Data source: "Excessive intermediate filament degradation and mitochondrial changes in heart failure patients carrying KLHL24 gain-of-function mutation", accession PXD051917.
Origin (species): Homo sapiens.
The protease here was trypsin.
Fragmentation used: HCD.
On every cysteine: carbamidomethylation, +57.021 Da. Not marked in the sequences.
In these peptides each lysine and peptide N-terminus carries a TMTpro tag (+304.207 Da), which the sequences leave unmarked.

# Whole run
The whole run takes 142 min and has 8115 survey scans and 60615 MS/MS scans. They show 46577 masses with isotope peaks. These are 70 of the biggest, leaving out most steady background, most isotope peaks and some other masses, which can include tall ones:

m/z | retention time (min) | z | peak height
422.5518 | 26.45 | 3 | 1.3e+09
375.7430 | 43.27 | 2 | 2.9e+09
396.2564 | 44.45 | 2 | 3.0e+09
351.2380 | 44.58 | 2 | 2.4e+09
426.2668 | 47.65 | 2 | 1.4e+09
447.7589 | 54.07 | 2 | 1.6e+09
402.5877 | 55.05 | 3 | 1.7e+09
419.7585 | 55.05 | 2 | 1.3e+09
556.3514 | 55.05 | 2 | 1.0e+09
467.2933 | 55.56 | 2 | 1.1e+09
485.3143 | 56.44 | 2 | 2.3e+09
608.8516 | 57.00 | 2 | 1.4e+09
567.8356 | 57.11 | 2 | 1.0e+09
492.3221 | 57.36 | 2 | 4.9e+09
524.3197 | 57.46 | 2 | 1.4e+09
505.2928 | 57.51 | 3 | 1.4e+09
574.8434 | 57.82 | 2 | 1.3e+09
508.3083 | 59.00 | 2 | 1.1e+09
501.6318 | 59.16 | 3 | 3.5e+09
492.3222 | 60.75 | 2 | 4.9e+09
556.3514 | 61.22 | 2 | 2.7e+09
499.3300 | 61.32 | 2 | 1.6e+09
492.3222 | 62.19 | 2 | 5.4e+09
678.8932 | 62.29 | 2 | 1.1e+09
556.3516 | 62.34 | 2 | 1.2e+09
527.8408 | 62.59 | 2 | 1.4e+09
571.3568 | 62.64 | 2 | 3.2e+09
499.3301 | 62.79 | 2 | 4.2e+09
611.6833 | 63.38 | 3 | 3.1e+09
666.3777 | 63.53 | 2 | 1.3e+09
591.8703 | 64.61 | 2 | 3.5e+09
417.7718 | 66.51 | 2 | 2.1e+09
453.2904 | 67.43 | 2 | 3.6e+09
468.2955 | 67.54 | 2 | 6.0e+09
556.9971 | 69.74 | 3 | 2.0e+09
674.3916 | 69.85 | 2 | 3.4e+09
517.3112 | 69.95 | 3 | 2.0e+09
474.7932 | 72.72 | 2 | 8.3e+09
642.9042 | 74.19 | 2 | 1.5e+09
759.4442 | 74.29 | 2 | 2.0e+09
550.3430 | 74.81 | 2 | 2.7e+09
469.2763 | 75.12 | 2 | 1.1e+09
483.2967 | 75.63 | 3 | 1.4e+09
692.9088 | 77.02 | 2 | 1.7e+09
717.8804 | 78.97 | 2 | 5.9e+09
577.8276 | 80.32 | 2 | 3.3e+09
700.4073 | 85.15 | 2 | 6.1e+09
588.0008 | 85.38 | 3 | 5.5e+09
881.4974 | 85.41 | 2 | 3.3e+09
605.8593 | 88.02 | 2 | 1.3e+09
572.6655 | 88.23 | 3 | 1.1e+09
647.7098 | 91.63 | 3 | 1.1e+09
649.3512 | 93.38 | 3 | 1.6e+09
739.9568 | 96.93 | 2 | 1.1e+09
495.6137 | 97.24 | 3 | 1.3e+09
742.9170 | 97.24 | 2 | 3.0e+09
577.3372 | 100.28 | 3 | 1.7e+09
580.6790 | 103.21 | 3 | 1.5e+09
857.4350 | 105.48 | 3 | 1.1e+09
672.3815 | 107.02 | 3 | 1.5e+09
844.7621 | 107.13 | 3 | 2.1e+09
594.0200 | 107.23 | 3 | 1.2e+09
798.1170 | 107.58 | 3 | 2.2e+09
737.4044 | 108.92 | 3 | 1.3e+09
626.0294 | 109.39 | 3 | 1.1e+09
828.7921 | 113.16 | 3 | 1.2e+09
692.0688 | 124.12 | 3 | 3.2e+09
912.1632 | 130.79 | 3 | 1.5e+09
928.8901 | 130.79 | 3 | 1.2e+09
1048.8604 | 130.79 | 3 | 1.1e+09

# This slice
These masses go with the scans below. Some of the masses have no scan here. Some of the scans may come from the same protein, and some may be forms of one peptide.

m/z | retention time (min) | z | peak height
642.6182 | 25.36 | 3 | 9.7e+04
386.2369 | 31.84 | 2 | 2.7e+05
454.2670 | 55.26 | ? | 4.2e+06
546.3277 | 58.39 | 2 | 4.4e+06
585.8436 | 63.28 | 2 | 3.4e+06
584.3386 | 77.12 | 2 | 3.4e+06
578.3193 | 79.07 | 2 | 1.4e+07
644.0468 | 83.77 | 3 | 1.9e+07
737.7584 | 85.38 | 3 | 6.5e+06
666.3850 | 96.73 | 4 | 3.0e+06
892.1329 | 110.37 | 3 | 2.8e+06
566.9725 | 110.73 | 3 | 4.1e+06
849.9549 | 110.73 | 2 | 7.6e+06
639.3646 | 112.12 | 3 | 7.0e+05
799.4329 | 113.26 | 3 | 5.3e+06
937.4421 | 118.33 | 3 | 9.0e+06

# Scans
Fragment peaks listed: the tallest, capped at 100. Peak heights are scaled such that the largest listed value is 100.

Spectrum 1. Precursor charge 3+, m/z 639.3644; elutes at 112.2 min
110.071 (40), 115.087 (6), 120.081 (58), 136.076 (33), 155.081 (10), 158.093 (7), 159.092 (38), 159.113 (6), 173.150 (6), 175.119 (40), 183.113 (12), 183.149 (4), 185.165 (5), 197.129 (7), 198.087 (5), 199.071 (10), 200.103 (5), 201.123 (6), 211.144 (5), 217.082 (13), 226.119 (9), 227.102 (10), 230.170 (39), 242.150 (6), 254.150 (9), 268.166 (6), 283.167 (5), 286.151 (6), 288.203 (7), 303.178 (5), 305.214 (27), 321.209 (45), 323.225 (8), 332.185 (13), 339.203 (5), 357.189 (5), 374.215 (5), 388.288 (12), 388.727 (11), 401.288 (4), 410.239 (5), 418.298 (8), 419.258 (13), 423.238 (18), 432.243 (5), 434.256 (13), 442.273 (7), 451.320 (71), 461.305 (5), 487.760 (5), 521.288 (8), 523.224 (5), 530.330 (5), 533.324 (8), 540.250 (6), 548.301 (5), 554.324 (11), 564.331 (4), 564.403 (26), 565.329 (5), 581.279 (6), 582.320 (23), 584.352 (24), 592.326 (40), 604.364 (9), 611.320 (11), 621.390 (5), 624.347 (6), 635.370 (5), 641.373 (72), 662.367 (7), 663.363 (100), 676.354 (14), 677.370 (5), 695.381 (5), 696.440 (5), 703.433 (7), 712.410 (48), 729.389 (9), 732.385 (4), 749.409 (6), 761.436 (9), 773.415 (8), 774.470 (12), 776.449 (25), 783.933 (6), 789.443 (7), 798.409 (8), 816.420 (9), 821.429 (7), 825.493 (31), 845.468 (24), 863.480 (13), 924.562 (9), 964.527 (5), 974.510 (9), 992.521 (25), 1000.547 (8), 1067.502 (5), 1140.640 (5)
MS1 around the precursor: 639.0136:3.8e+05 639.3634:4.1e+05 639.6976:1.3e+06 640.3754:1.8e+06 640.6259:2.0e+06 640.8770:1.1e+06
ID: ESAALSEVLAGPLAQR (confident, 99%)
Protein: Rho GTPase-activating protein 4 (ARHGAP4, P98171)
Peak identities:
158.09	y1-NH3
175.12	y1
226.12	internal AGP
242.15	internal LAG
268.17	internal GPL
286.15	y2-NH3
303.18	y2
305.21	whole tag
339.20	internal LAGP
357.19	y3-NH3
374.22	y3
410.24	internal PLAQ
434.26	b1
521.29	b2
564.33	a3
584.35	y5
592.33	b3
624.35	y6-NH3
635.37	a4
641.37	y6
663.36	b4
695.38	y7-NH3
712.41	y7
776.45	b5
825.49	y8
845.47	b6-H2O
863.48	b6
924.56	y9
964.53	a7
974.51	b7-H2O
992.52	b7
1140.64	y11

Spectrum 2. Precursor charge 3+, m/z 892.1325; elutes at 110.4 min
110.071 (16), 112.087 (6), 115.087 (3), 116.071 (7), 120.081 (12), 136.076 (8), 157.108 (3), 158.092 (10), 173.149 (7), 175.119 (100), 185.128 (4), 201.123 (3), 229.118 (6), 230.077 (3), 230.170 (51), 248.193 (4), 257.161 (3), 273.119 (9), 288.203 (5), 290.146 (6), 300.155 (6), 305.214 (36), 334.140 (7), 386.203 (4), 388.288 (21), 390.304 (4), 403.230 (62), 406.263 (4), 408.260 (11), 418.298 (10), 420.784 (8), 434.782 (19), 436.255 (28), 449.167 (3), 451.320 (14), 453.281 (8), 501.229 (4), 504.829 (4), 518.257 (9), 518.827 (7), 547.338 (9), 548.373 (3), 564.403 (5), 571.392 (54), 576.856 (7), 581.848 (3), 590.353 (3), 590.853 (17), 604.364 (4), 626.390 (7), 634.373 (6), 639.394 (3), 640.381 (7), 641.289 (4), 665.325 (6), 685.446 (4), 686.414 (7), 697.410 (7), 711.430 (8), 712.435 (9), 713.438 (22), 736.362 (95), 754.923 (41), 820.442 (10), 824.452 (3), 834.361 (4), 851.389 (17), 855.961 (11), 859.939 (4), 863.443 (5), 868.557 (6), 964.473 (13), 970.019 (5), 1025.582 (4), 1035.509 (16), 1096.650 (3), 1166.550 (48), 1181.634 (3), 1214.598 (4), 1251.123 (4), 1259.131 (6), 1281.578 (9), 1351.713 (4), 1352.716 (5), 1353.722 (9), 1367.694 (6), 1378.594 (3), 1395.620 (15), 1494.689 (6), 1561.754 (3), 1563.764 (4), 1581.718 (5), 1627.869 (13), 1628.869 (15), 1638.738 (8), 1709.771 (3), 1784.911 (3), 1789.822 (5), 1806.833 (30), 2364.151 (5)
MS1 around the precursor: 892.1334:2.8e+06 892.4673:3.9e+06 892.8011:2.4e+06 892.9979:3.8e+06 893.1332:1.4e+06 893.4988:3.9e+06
ID: MKPAGSVNDMALDAFDLDR (confident, 99%)
Protein: Ena/VASP-like protein (EVL, Q9UI08)
Peak identities:
112.09	R-NH3 immonium
120.08	F immonium
157.11	y1-H2O
158.09	y1-NH3
175.12	y1
185.13	internal AL
201.12	internal LD-CO
229.12	internal LD
230.08	internal ND
273.12	y2-NH3
290.15	y2
300.16	internal ALD
305.21	whole tag
334.14	internal DAF
386.20	y3-NH3
403.23	y3
408.26	a1
434.78	b2^2
436.26	b1
449.17	internal DAFD
501.23	y4-NH3
518.26	y4
518.83	b4^2
547.34	b5^2
581.85	b6-H2O^2
590.85	b6^2
641.29	y11^2
665.33	y5
697.41	b8^2
736.36	y6
754.92	b9^2
820.44	b10^2
834.36	y7-NH3
851.39	y7
855.96	b11^2
868.56	b2
964.47	y8
970.02	b13^2
1035.51	y9
1166.55	y10
1281.58	y11
1378.59	y12-NH3
1395.62	y12
1494.69	y13
1581.72	y14
1638.74	y15
1709.77	y16
1806.83	y17

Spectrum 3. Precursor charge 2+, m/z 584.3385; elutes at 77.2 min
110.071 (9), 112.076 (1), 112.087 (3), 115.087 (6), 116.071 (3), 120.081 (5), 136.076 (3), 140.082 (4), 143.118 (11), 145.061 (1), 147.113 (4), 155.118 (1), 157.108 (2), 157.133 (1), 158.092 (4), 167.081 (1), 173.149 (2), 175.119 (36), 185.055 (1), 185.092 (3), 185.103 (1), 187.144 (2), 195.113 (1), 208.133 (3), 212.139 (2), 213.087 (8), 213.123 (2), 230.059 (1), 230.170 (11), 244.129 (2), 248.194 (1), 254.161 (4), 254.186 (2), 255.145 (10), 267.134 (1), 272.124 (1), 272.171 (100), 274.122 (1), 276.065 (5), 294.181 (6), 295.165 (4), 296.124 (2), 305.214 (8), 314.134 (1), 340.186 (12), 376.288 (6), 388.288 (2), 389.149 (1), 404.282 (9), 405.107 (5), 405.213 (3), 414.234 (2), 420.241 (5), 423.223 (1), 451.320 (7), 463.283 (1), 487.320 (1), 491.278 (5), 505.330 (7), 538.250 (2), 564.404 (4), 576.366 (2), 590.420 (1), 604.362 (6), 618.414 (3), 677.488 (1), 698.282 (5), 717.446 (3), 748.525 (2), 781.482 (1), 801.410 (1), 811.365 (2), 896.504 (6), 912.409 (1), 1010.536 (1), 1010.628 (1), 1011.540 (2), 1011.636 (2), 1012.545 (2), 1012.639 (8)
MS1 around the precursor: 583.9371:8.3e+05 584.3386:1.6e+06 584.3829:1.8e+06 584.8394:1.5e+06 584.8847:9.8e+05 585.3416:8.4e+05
ID: VTIYDPR (fairly confident, 95%)
Protein: F-box/WD repeat-containing protein 9 (FBXW9, Q5XUX1)
Peak identities:
112.09	R-NH3 immonium
136.08	Y immonium
157.11	y1-H2O
158.09	y1-NH3
175.12	y1
185.09	internal DP-CO
213.09	internal DP
254.16	y2-H2O
255.15	y2-NH3
272.17	y2
305.21	whole tag
376.29	a1
404.28	b1
487.32	b2-H2O
505.33	b2
590.42	a3
618.41	b3
781.48	b4
896.50	b5

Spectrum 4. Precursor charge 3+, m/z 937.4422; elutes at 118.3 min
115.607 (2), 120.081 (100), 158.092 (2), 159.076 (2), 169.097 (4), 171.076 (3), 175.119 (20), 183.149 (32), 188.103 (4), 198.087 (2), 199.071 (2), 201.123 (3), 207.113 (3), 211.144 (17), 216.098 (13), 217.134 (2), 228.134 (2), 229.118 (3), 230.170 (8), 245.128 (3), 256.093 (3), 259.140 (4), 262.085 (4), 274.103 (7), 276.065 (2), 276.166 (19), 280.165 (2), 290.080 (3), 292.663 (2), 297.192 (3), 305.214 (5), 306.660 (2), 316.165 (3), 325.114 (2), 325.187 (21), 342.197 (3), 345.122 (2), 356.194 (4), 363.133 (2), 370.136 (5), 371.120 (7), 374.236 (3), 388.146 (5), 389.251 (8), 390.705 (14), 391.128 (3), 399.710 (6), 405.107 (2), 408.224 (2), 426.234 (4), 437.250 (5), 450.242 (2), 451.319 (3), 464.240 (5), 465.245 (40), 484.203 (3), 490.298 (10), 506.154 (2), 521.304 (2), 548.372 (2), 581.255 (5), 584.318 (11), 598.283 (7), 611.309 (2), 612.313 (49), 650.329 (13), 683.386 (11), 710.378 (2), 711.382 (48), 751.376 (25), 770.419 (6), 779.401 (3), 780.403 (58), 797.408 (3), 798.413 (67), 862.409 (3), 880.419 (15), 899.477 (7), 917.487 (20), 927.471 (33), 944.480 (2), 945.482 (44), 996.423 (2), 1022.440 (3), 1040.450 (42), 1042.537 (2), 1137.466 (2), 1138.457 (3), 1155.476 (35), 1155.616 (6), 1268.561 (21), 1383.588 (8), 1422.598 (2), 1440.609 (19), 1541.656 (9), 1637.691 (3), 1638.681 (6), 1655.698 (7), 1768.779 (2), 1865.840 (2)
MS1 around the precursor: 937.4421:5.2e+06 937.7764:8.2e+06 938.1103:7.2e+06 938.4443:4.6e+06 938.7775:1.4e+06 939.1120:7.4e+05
ID: CFVSFPLNTGDLDCETCTITR (confident, 99%)
Protein: Transmembrane protein 126A (TMEM126A, Q9H061)
Peak identities:
120.08	F immonium
158.09	y1-NH3
159.08	internal TG
175.12	y1
183.15	internal PL-CO
188.10	internal NT-CO
198.09	internal NT-H2O
201.12	internal DL-CO
211.14	internal PL
216.10	internal NT
217.13	internal FP-CO
228.13	internal LN
229.12	internal DL
245.13	internal FP
256.09	internal TGD-H2O
259.14	y2-NH3
262.09	internal TC
274.10	internal TGD
276.07	internal DC
276.17	y2
290.08	internal CE
305.21	whole tag
325.19	internal PLN
345.12	internal TCT-H2O
363.13	internal TCT
388.15	internal NTGD
389.25	y3
391.13	internal CET
405.11	internal DCE
426.23	internal PLNT
437.25	a1
465.25	b1
490.30	y4
506.15	internal DCET
584.32	a2
598.28	internal PLNTGD
612.31	b2
650.33	y5
683.39	a3
711.38	b3
751.38	y6
770.42	a4
780.40	b4-H2O
798.41	b4
862.41	y7-H2O
880.42	y7
917.49	a5
927.47	b5-H2O
945.48	b5
1022.44	y8-H2O
1040.45	y8
1042.54	b6
1137.47	y9-H2O
1138.46	y9-NH3
1155.48	y9
1155.62	b7
1268.56	y10
1383.59	y11
1422.60	y12-H2O
1440.61	y12
1541.66	y13
1637.69	y14-H2O
1638.68	y14-NH3
1655.70	y14
1768.78	y15
1865.84	y16

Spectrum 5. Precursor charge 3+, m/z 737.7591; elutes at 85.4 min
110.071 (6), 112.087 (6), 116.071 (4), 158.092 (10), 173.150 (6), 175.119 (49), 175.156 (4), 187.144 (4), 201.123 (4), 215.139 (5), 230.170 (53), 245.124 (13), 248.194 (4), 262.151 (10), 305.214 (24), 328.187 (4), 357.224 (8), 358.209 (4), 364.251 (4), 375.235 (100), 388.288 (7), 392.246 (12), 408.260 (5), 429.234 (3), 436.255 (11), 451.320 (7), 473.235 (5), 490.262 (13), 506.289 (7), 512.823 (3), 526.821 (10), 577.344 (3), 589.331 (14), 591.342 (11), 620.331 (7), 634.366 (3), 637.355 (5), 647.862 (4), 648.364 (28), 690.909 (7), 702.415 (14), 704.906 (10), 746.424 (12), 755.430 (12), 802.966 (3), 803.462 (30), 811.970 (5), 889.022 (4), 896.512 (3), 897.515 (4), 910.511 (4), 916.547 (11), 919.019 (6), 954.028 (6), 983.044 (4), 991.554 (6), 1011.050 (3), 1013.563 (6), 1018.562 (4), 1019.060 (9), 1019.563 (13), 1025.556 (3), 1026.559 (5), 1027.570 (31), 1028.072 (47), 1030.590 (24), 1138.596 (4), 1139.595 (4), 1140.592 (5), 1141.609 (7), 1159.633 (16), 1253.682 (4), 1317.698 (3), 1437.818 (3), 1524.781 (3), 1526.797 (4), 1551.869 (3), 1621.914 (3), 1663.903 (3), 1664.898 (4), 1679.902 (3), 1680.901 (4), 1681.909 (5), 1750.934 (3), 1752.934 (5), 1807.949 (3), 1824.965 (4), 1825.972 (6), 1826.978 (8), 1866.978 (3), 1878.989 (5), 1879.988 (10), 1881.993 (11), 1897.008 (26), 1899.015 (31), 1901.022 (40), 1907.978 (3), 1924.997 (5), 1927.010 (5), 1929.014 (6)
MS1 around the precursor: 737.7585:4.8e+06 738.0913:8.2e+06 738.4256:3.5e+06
ID: SNNKENITIVDISR (confident, 99%)
Protein: Transmembrane protein 126A (TMEM126A, Q9H061)
Peak identities:
112.09	R-NH3 immonium
158.09	y1-NH3
175.12	y1
187.14	internal IT-CO
201.12	internal IS
215.14	internal IT
245.12	y2-NH3
262.15	y2
305.21	whole tag
328.19	internal IVD
357.22	y3-H2O
358.21	y3-NH3
364.25	a1
375.24	y3
392.25	b1
429.23	internal TIVD
473.24	y4-NH3
490.26	y4
506.29	b2
526.82	b4^2
589.33	y5
591.34	b5^2
620.33	b3
648.36	b6^2
702.42	y6
704.91	b7^2
746.42	b8-H2O^2
755.43	b8^2
802.97	b9-H2O^2
803.46	y7
811.97	b9^2
910.51	y13^2
916.55	y8
919.02	b11^2
1013.56	y9-NH3
1030.59	y9
1159.63	y10

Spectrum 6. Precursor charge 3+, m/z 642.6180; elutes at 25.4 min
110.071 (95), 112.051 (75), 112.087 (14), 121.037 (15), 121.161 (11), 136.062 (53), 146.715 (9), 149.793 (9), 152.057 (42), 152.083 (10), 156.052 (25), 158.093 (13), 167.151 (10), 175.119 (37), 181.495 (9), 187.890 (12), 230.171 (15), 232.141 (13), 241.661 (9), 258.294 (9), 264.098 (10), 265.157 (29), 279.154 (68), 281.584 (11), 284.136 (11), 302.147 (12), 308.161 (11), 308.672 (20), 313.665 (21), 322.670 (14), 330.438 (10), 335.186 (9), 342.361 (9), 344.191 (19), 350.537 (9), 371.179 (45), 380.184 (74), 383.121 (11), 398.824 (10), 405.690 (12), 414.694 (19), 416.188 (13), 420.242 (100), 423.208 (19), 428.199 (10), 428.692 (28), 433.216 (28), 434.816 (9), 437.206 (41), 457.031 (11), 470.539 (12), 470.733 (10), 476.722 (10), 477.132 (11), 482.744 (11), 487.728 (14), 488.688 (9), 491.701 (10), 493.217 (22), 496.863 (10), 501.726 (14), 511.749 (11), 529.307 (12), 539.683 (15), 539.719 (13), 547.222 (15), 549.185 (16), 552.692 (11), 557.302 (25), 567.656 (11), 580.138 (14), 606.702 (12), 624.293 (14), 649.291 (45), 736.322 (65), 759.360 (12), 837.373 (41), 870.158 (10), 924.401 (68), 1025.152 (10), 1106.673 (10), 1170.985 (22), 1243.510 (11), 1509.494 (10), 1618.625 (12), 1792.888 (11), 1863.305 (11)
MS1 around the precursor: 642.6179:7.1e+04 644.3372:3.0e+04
ID: DHSDNESTSSENSGR (confident, 99%)
Protein: Histone demethylase UTY (UTY, O14607)
Peak identities:
110.07	H immonium
112.09	R-NH3 immonium
158.09	y1-NH3
175.12	y1
232.14	y2
279.15	b2^2
302.15	y3-NH3
313.67	b3-H2O^2
322.67	b3^2
371.18	b4-H2O^2
380.18	b4^2
416.19	y4-NH3
420.24	b1
428.20	b5-H2O^2
428.69	b5-NH3^2
433.22	y4
437.21	b5^2
493.22	b6-NH3^2
501.73	b6^2
529.31	a2
557.30	b2
649.29	y6
736.32	y7
759.36	b4
837.37	y8
924.40	y9

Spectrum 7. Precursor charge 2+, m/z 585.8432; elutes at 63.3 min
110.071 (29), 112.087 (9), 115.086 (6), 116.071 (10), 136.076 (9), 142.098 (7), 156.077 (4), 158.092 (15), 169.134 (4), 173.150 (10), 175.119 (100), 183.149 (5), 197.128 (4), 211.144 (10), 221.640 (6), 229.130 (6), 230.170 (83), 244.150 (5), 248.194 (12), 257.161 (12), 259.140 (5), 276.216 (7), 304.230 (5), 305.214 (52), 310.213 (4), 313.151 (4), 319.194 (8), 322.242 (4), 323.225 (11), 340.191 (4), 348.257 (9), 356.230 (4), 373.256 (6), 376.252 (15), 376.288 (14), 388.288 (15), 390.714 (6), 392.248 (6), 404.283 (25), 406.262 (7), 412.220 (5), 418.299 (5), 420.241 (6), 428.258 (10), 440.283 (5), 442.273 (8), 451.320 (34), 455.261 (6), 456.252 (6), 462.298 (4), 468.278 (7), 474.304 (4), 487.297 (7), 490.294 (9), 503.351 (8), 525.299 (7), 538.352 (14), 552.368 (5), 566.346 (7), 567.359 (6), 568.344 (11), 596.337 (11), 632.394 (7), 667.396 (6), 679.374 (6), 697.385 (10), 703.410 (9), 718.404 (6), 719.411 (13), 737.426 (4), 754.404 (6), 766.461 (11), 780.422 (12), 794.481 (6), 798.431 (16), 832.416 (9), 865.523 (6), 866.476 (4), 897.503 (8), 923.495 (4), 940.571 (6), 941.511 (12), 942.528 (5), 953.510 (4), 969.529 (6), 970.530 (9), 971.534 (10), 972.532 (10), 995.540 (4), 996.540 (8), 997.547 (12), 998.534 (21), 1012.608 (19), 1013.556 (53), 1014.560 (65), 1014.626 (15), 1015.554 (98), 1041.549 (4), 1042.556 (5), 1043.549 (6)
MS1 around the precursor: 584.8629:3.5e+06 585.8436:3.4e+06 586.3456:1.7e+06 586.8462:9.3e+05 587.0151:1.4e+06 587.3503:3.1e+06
ID: YGATTVVR (confident, 99%)
Protein: Protein tyrosine phosphatase type IVA 3 (PTP4A3, O75365)
Peak identities:
112.09	R-NH3 immonium
136.08	Y immonium
158.09	y1-NH3
175.12	y1
257.16	y2-NH3
305.21	whole tag
356.23	y3-NH3
373.26	y3
440.28	a1
468.28	b1
474.30	y4
525.30	b2
568.34	a3
596.34	b3
679.37	b4-H2O
697.39	b4
703.41	y7
780.42	b5-H2O
798.43	b5
897.50	b6

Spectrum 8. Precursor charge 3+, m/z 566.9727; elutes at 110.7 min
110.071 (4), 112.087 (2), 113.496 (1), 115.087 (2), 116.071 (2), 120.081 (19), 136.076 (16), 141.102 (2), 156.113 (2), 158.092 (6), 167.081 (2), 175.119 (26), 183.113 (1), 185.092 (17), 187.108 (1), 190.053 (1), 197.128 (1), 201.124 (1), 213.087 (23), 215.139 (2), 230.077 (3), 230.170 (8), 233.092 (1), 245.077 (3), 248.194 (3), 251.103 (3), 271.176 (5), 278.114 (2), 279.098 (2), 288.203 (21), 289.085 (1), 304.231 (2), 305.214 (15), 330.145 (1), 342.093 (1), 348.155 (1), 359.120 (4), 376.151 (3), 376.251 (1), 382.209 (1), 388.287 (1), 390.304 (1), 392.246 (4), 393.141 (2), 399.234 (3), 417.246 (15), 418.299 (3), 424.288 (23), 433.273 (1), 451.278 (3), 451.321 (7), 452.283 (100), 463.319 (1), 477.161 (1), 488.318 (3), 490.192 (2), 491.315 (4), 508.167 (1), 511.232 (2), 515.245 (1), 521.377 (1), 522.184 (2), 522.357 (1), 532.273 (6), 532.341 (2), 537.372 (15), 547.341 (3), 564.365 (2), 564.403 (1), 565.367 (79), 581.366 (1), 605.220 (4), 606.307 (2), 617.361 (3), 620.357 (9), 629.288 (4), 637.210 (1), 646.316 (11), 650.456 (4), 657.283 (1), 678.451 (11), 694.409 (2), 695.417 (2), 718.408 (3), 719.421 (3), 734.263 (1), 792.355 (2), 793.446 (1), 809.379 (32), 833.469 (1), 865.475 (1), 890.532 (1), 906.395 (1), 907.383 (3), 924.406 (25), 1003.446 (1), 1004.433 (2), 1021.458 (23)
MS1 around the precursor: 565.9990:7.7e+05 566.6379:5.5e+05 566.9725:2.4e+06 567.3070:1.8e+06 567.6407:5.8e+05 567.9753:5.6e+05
ID: FLIPDYNDEIR (confident, 99%)
Protein: KH domain-containing, RNA-binding, signal transduction-associated protein 3 (KHDRBS3, O75525)
Peak identities:
112.09	R-NH3 immonium
120.08	F immonium
136.08	Y immonium
158.09	y1-NH3
175.12	y1
185.09	internal PD-CO
213.09	internal PD
230.08	internal ND
245.08	internal DE
251.10	internal DY-CO
271.18	y2-NH3
278.11	internal YN
279.10	internal DY
288.20	y2
305.21	whole tag
359.12	internal NDE
376.15	internal PDY
393.14	internal DYN
399.23	y3-H2O
417.25	y3
424.29	a1
452.28	b1
490.19	internal PDYN
508.17	internal DYND
511.23	y8^2
515.25	y4-NH3
522.18	internal YNDE
532.27	y4
537.37	a2
565.37	b2
605.22	internal PDYND
629.29	y5-NH3
646.32	y5
650.46	a3
678.45	b3
734.26	internal PDYNDE
792.36	y6-NH3
809.38	y6
890.53	b5
906.40	y7-H2O
907.38	y7-NH3
924.41	y7
1003.45	y8-H2O
1004.43	y8-NH3
1021.46	y8
Apparently also in the isolation window: SVEVNFTESLLR (3+, m/z 566.65): y4 488.32, b2 491.32, y5 617.36, b3 620.36, y6 718.41, b4 719.42, b5 833.47, y7 865.48

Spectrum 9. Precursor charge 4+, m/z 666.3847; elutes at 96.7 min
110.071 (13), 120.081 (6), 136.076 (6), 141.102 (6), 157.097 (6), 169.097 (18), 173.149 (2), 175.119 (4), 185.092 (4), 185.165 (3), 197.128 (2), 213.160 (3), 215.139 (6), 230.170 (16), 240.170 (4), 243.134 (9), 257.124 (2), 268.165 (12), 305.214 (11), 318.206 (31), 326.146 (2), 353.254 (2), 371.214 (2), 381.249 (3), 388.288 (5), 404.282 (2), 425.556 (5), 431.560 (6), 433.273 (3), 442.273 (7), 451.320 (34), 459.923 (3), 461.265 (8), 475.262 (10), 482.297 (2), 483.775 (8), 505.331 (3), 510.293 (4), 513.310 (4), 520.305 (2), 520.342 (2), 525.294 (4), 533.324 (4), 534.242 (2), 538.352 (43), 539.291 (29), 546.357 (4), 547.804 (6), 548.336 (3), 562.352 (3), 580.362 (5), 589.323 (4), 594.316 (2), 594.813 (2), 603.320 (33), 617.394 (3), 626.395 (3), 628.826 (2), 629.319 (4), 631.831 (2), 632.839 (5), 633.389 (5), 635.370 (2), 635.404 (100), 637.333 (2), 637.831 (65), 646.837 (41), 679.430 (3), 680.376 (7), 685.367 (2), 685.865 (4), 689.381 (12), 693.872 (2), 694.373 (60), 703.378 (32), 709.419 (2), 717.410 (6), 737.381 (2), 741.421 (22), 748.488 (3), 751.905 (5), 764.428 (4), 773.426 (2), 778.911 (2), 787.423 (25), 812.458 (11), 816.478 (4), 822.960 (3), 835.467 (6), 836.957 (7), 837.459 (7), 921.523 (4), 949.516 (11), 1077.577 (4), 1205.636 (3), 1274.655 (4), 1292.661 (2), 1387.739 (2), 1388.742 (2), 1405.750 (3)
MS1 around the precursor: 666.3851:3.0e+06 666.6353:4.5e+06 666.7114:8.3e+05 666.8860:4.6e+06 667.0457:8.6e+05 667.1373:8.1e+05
ID: HALDAHQQSIPAVLEIPSK (confident, 99%)
Protein: V-type proton ATPase subunit F (ATP6V1F, Q16864)
Peak identities:
110.07	H immonium
141.10	internal PA-CO
157.10	internal PS-CO
169.10	internal PA
185.09	internal PS
185.17	internal VL-CO
213.16	internal VL
215.14	internal LE-CO
243.13	internal LE
257.12	internal QQ
268.17	internal PAV
305.21	whole tag
318.21	y3^2
371.21	b4^2
381.25	internal IPAV
431.56	b9^3
442.27	b1
451.32	y1
475.26	b6^2
510.29	internal PAVLE
513.31	b2
520.34	y2-H2O
538.35	y2
539.29	b7^2
594.32	b8-H2O^2
594.81	b8-NH3^2
603.32	b8^2
617.39	y3-H2O
626.40	b3
635.40	y3
637.83	b9-H2O^2
646.84	b9^2
694.37	b10-H2O^2
703.38	b10^2
717.41	y17^3
741.42	b4
748.49	y4
751.91	b11^2
778.91	b12-NH3^2
787.42	b12^2
812.46	b5
836.96	b13^2
837.46	b13^2+i
921.52	a6
949.52	b6
1077.58	b7
1205.64	b8
1274.66	b9-H2O
1292.66	b9
1387.74	b10-H2O
1388.74	b10-H2O+i
1405.75	b10

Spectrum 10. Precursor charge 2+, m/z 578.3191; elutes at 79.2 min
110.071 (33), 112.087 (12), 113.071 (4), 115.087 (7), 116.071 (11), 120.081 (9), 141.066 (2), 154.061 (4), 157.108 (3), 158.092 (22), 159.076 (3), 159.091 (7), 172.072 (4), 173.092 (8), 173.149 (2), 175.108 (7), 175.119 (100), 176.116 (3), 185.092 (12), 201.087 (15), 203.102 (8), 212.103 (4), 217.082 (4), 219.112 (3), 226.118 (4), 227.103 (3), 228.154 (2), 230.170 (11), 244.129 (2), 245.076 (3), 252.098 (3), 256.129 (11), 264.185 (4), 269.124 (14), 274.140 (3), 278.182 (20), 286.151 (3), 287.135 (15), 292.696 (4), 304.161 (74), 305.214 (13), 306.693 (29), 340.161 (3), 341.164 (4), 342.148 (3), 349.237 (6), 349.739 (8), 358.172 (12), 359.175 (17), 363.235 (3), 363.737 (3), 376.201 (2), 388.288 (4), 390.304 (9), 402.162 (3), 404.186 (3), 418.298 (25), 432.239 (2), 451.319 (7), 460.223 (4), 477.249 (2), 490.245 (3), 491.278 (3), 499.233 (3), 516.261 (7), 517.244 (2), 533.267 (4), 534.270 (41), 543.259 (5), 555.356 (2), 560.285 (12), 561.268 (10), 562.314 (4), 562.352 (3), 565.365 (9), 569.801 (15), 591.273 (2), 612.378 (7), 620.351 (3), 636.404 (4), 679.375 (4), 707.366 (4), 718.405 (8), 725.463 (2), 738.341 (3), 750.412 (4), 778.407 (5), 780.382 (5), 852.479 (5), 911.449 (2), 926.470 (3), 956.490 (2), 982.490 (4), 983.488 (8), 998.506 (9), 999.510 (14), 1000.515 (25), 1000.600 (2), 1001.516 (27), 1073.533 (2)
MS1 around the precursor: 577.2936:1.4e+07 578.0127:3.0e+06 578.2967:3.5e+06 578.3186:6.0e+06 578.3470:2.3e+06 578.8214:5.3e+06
ID: LFATDER (fairly confident, 95%)
Protein: tRNA N6-adenosine threonylcarbamoyltransferase (OSGEP, Q9NPF4)
Peak identities:
112.09	R-NH3 immonium
120.08	F immonium
157.11	y1-H2O
158.09	y1-NH3
175.12	y1
286.15	y2-H2O
287.14	y2-NH3
304.16	y2
305.21	whole tag
390.30	a1
402.16	y3-NH3
418.30	b1
565.37	b2
569.80	precursor-NH3^2
591.27	y5
636.40	b3
738.34	y6
852.48	b5

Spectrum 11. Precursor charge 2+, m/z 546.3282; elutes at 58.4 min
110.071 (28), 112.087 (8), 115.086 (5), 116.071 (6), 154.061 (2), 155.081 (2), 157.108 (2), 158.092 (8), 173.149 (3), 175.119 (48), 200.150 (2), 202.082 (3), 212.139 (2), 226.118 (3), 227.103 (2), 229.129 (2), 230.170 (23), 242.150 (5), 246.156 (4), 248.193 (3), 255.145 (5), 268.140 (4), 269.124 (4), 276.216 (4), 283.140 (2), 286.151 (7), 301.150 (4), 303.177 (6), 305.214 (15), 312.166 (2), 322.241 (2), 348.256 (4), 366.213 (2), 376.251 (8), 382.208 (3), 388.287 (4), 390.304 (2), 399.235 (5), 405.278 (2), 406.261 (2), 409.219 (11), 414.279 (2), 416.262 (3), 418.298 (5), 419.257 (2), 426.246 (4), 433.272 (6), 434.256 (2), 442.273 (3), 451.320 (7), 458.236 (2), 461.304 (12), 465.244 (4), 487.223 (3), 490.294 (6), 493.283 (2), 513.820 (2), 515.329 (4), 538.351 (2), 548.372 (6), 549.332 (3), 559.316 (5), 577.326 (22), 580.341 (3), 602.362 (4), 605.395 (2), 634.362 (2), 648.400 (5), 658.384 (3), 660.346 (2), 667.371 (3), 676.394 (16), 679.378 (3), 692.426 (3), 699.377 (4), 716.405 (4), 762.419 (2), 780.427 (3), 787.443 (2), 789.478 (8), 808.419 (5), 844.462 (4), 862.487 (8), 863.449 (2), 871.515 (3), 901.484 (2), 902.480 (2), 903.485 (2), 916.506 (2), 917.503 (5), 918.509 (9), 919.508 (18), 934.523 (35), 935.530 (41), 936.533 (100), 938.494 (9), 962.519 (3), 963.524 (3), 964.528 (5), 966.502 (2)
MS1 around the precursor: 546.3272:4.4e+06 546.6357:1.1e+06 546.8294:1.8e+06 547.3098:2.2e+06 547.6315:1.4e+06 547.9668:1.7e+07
ID: ANSVLQR (confident, 99%)
Protein: F-box/WD repeat-containing protein 9 (FBXW9, Q5XUX1)
Peak identities:
112.09	R-NH3 immonium
157.11	y1-H2O
158.09	y1-NH3
175.12	y1
283.14	internal NSV-H2O
286.15	y2-NH3
301.15	internal NSV
303.18	y2
305.21	whole tag
348.26	a1
376.25	b1
399.24	y3-NH3
416.26	y3
490.29	b2
515.33	y4
549.33	a3
559.32	b3-H2O
577.33	b3
602.36	y5
648.40	a4
658.38	b4-H2O
676.39	b4
699.38	y6-NH3
716.41	y6
789.48	b5

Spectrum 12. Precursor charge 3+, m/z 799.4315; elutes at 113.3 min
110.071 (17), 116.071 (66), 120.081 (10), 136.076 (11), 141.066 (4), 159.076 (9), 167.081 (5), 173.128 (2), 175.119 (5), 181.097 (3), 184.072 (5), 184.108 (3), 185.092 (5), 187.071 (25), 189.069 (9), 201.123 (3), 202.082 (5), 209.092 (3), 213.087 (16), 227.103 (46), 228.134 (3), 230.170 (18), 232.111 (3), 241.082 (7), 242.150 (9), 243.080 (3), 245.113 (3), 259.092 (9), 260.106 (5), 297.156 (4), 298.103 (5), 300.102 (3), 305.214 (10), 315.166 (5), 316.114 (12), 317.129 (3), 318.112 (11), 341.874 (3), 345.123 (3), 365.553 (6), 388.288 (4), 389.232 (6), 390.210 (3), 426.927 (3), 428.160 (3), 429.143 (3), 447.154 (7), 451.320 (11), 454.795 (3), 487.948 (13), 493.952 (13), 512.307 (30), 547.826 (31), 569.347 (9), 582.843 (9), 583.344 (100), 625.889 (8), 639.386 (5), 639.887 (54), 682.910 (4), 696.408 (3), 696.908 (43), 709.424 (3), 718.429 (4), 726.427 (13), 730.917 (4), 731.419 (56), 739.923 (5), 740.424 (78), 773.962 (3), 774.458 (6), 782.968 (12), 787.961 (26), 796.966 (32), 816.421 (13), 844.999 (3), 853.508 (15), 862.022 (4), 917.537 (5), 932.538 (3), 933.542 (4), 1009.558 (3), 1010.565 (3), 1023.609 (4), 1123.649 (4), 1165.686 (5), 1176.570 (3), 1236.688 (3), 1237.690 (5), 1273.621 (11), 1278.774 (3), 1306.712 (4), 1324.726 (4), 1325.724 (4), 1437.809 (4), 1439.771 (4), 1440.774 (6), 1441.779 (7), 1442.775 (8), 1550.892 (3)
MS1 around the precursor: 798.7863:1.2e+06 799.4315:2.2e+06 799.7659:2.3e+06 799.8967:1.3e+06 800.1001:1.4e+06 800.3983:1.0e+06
ID: GNKDAAINSLLQMGEEP as its M+1 isotope (confident, 99%)
Protein: Toll-interacting protein (TOLLIP, Q9H0E2)
Peak identities:
116.07	y1
159.08	internal DA-CO
173.13	internal SL-CO
184.07	internal NS-H2O
187.07	internal DA
189.07	internal MG
201.12	internal SL
202.08	internal NS
227.10	y2-H2O
228.13	internal IN
232.11	internal QM-CO
241.08	internal EE-H2O
242.15	internal LQ
245.11	y2
259.09	internal EE
260.11	internal QM
297.16	internal INS-H2O
298.10	internal GEE-H2O
300.10	internal MGE-H2O
305.21	whole tag
315.17	internal INS
316.11	internal GEE
317.13	internal QMG
318.11	internal MGE
447.15	internal MGEE
454.80	b3^2
512.31	b4^2
547.83	b5^2
583.34	b6^2
639.89	b7^2
696.91	b8^2
731.42	b9-H2O^2
740.42	b9^2
787.96	b10-H2O^2
796.97	b10^2
845.00	b11-NH3^2
853.51	b11^2
917.54	b12^2
1023.61	b4
1165.69	b6
1278.77	b7

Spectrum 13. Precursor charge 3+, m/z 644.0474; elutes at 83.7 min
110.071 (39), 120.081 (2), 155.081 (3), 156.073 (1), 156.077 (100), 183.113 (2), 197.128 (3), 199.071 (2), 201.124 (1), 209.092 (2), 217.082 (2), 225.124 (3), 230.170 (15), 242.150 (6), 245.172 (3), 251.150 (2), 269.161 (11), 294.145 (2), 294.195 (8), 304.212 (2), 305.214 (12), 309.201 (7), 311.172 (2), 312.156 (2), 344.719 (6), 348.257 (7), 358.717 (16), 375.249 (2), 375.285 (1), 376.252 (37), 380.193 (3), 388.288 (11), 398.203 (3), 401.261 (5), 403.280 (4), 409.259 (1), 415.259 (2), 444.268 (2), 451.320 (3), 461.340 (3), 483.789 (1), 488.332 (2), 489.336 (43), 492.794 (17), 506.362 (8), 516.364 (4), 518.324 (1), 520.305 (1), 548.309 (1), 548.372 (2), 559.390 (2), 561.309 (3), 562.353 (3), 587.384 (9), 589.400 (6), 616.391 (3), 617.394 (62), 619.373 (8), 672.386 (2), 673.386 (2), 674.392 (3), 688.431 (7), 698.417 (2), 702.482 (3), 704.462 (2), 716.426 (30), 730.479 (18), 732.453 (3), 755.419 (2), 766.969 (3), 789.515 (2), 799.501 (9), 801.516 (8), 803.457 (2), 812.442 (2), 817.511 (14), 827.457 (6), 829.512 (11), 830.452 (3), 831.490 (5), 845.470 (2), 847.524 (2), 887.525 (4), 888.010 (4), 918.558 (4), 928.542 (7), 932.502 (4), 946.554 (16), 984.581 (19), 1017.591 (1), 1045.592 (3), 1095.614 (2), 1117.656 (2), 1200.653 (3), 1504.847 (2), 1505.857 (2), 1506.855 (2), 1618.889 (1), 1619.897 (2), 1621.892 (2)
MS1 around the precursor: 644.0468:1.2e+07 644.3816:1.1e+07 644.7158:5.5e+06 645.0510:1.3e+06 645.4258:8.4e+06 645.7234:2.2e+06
ID: ALQLSEPGKEIH (confident, 99%)
Protein: Transmembrane protein 126A (TMEM126A, Q9H061)
Peak identities:
110.07	H immonium
155.08	internal PG
156.08	y1
183.11	internal LS-H2O
199.07	internal SE-H2O
201.12	internal LS
217.08	internal SE
242.15	internal LQ
251.15	y2-H2O
269.16	y2
305.21	whole tag
348.26	a1
376.25	b1
380.19	y3-H2O
398.20	y3
444.27	y5^2
461.34	a2
483.79	y6-H2O^2
489.34	b2
492.79	y6^2
548.31	y7-H2O^2
562.35	internal KE
587.38	internal PGK
589.40	a3
617.39	b3
619.37	internal GKE
702.48	a4
716.43	internal EPGK
730.48	b4
732.45	internal GKEI
766.97	b9^2
789.52	a5
799.50	b5-H2O
817.51	b5
829.51	internal PGKEI
831.49	b10^2
887.53	y5
918.56	a6
928.54	b6-H2O
946.55	b6
984.58	y6
1095.61	y7-H2O
1200.65	y8

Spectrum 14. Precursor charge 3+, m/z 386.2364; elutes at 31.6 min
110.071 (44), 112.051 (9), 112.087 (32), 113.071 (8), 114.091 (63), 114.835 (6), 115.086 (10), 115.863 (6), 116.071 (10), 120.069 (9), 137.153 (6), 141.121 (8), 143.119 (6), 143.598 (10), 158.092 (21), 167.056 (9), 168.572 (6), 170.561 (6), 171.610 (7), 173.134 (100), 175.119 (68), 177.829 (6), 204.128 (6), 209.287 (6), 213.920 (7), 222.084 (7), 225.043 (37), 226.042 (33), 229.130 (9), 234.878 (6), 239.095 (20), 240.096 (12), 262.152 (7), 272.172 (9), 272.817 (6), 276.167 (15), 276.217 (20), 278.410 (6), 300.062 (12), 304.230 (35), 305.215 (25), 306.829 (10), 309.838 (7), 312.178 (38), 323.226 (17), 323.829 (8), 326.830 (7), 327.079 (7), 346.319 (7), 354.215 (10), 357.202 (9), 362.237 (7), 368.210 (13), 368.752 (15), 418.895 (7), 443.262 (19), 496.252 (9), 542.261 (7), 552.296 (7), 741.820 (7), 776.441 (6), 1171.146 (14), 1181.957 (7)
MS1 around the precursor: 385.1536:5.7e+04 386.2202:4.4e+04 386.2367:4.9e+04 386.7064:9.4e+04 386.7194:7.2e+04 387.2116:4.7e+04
ID: unknown

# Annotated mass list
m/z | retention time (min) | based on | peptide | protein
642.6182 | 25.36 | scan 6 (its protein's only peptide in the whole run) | DHSDNESTSSENSGR | UTY (rests on one peptide)
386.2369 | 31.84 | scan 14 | unknown | -
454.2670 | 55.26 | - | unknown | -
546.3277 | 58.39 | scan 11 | ANSVLQR | FBXW9
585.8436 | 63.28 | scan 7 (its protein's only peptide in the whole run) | YGATTVVR | PTP4A3 (rests on one peptide)
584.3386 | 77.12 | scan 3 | VTIYDPR | FBXW9
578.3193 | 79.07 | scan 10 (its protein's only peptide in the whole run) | LFATDER | OSGEP (rests on one peptide)
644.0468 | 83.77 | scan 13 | ALQLSEPGKEIH | TMEM126A
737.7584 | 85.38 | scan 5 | SNNKENITIVDISR | TMEM126A
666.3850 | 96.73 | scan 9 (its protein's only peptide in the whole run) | HALDAHQQSIPAVLEIPSK | ATP6V1F (rests on one peptide)
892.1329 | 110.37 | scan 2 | MKPAGSVNDMALDAFDLDR | EVL
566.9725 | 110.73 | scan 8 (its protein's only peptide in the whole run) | FLIPDYNDEIR | KHDRBS3 (rests on one peptide)
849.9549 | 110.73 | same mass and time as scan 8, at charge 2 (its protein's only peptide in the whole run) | FLIPDYNDEIR | KHDRBS3 (rests on one peptide)
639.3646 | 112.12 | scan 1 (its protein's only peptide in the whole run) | ESAALSEVLAGPLAQR | ARHGAP4 (rests on one peptide)
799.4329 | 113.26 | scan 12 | GNKDAAINSLLQMGEEP as its M+1 isotope | TOLLIP
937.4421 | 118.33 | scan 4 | CFVSFPLNTGDLDCETCTITR | TMEM126A

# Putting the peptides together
- Scans 3 and 11: 2 peptides of F-box/WD repeat-containing protein 9 (FBXW9, Q5XUX1). These scans cover residues 288-294 and 336-342 of its 458 residues.
- Scans 4, 5 and 13: 3 peptides of Transmembrane protein 126A (TMEM126A, Q9H061). These scans cover residues 6-19, 85-105 and 184-195 of its 195 residues.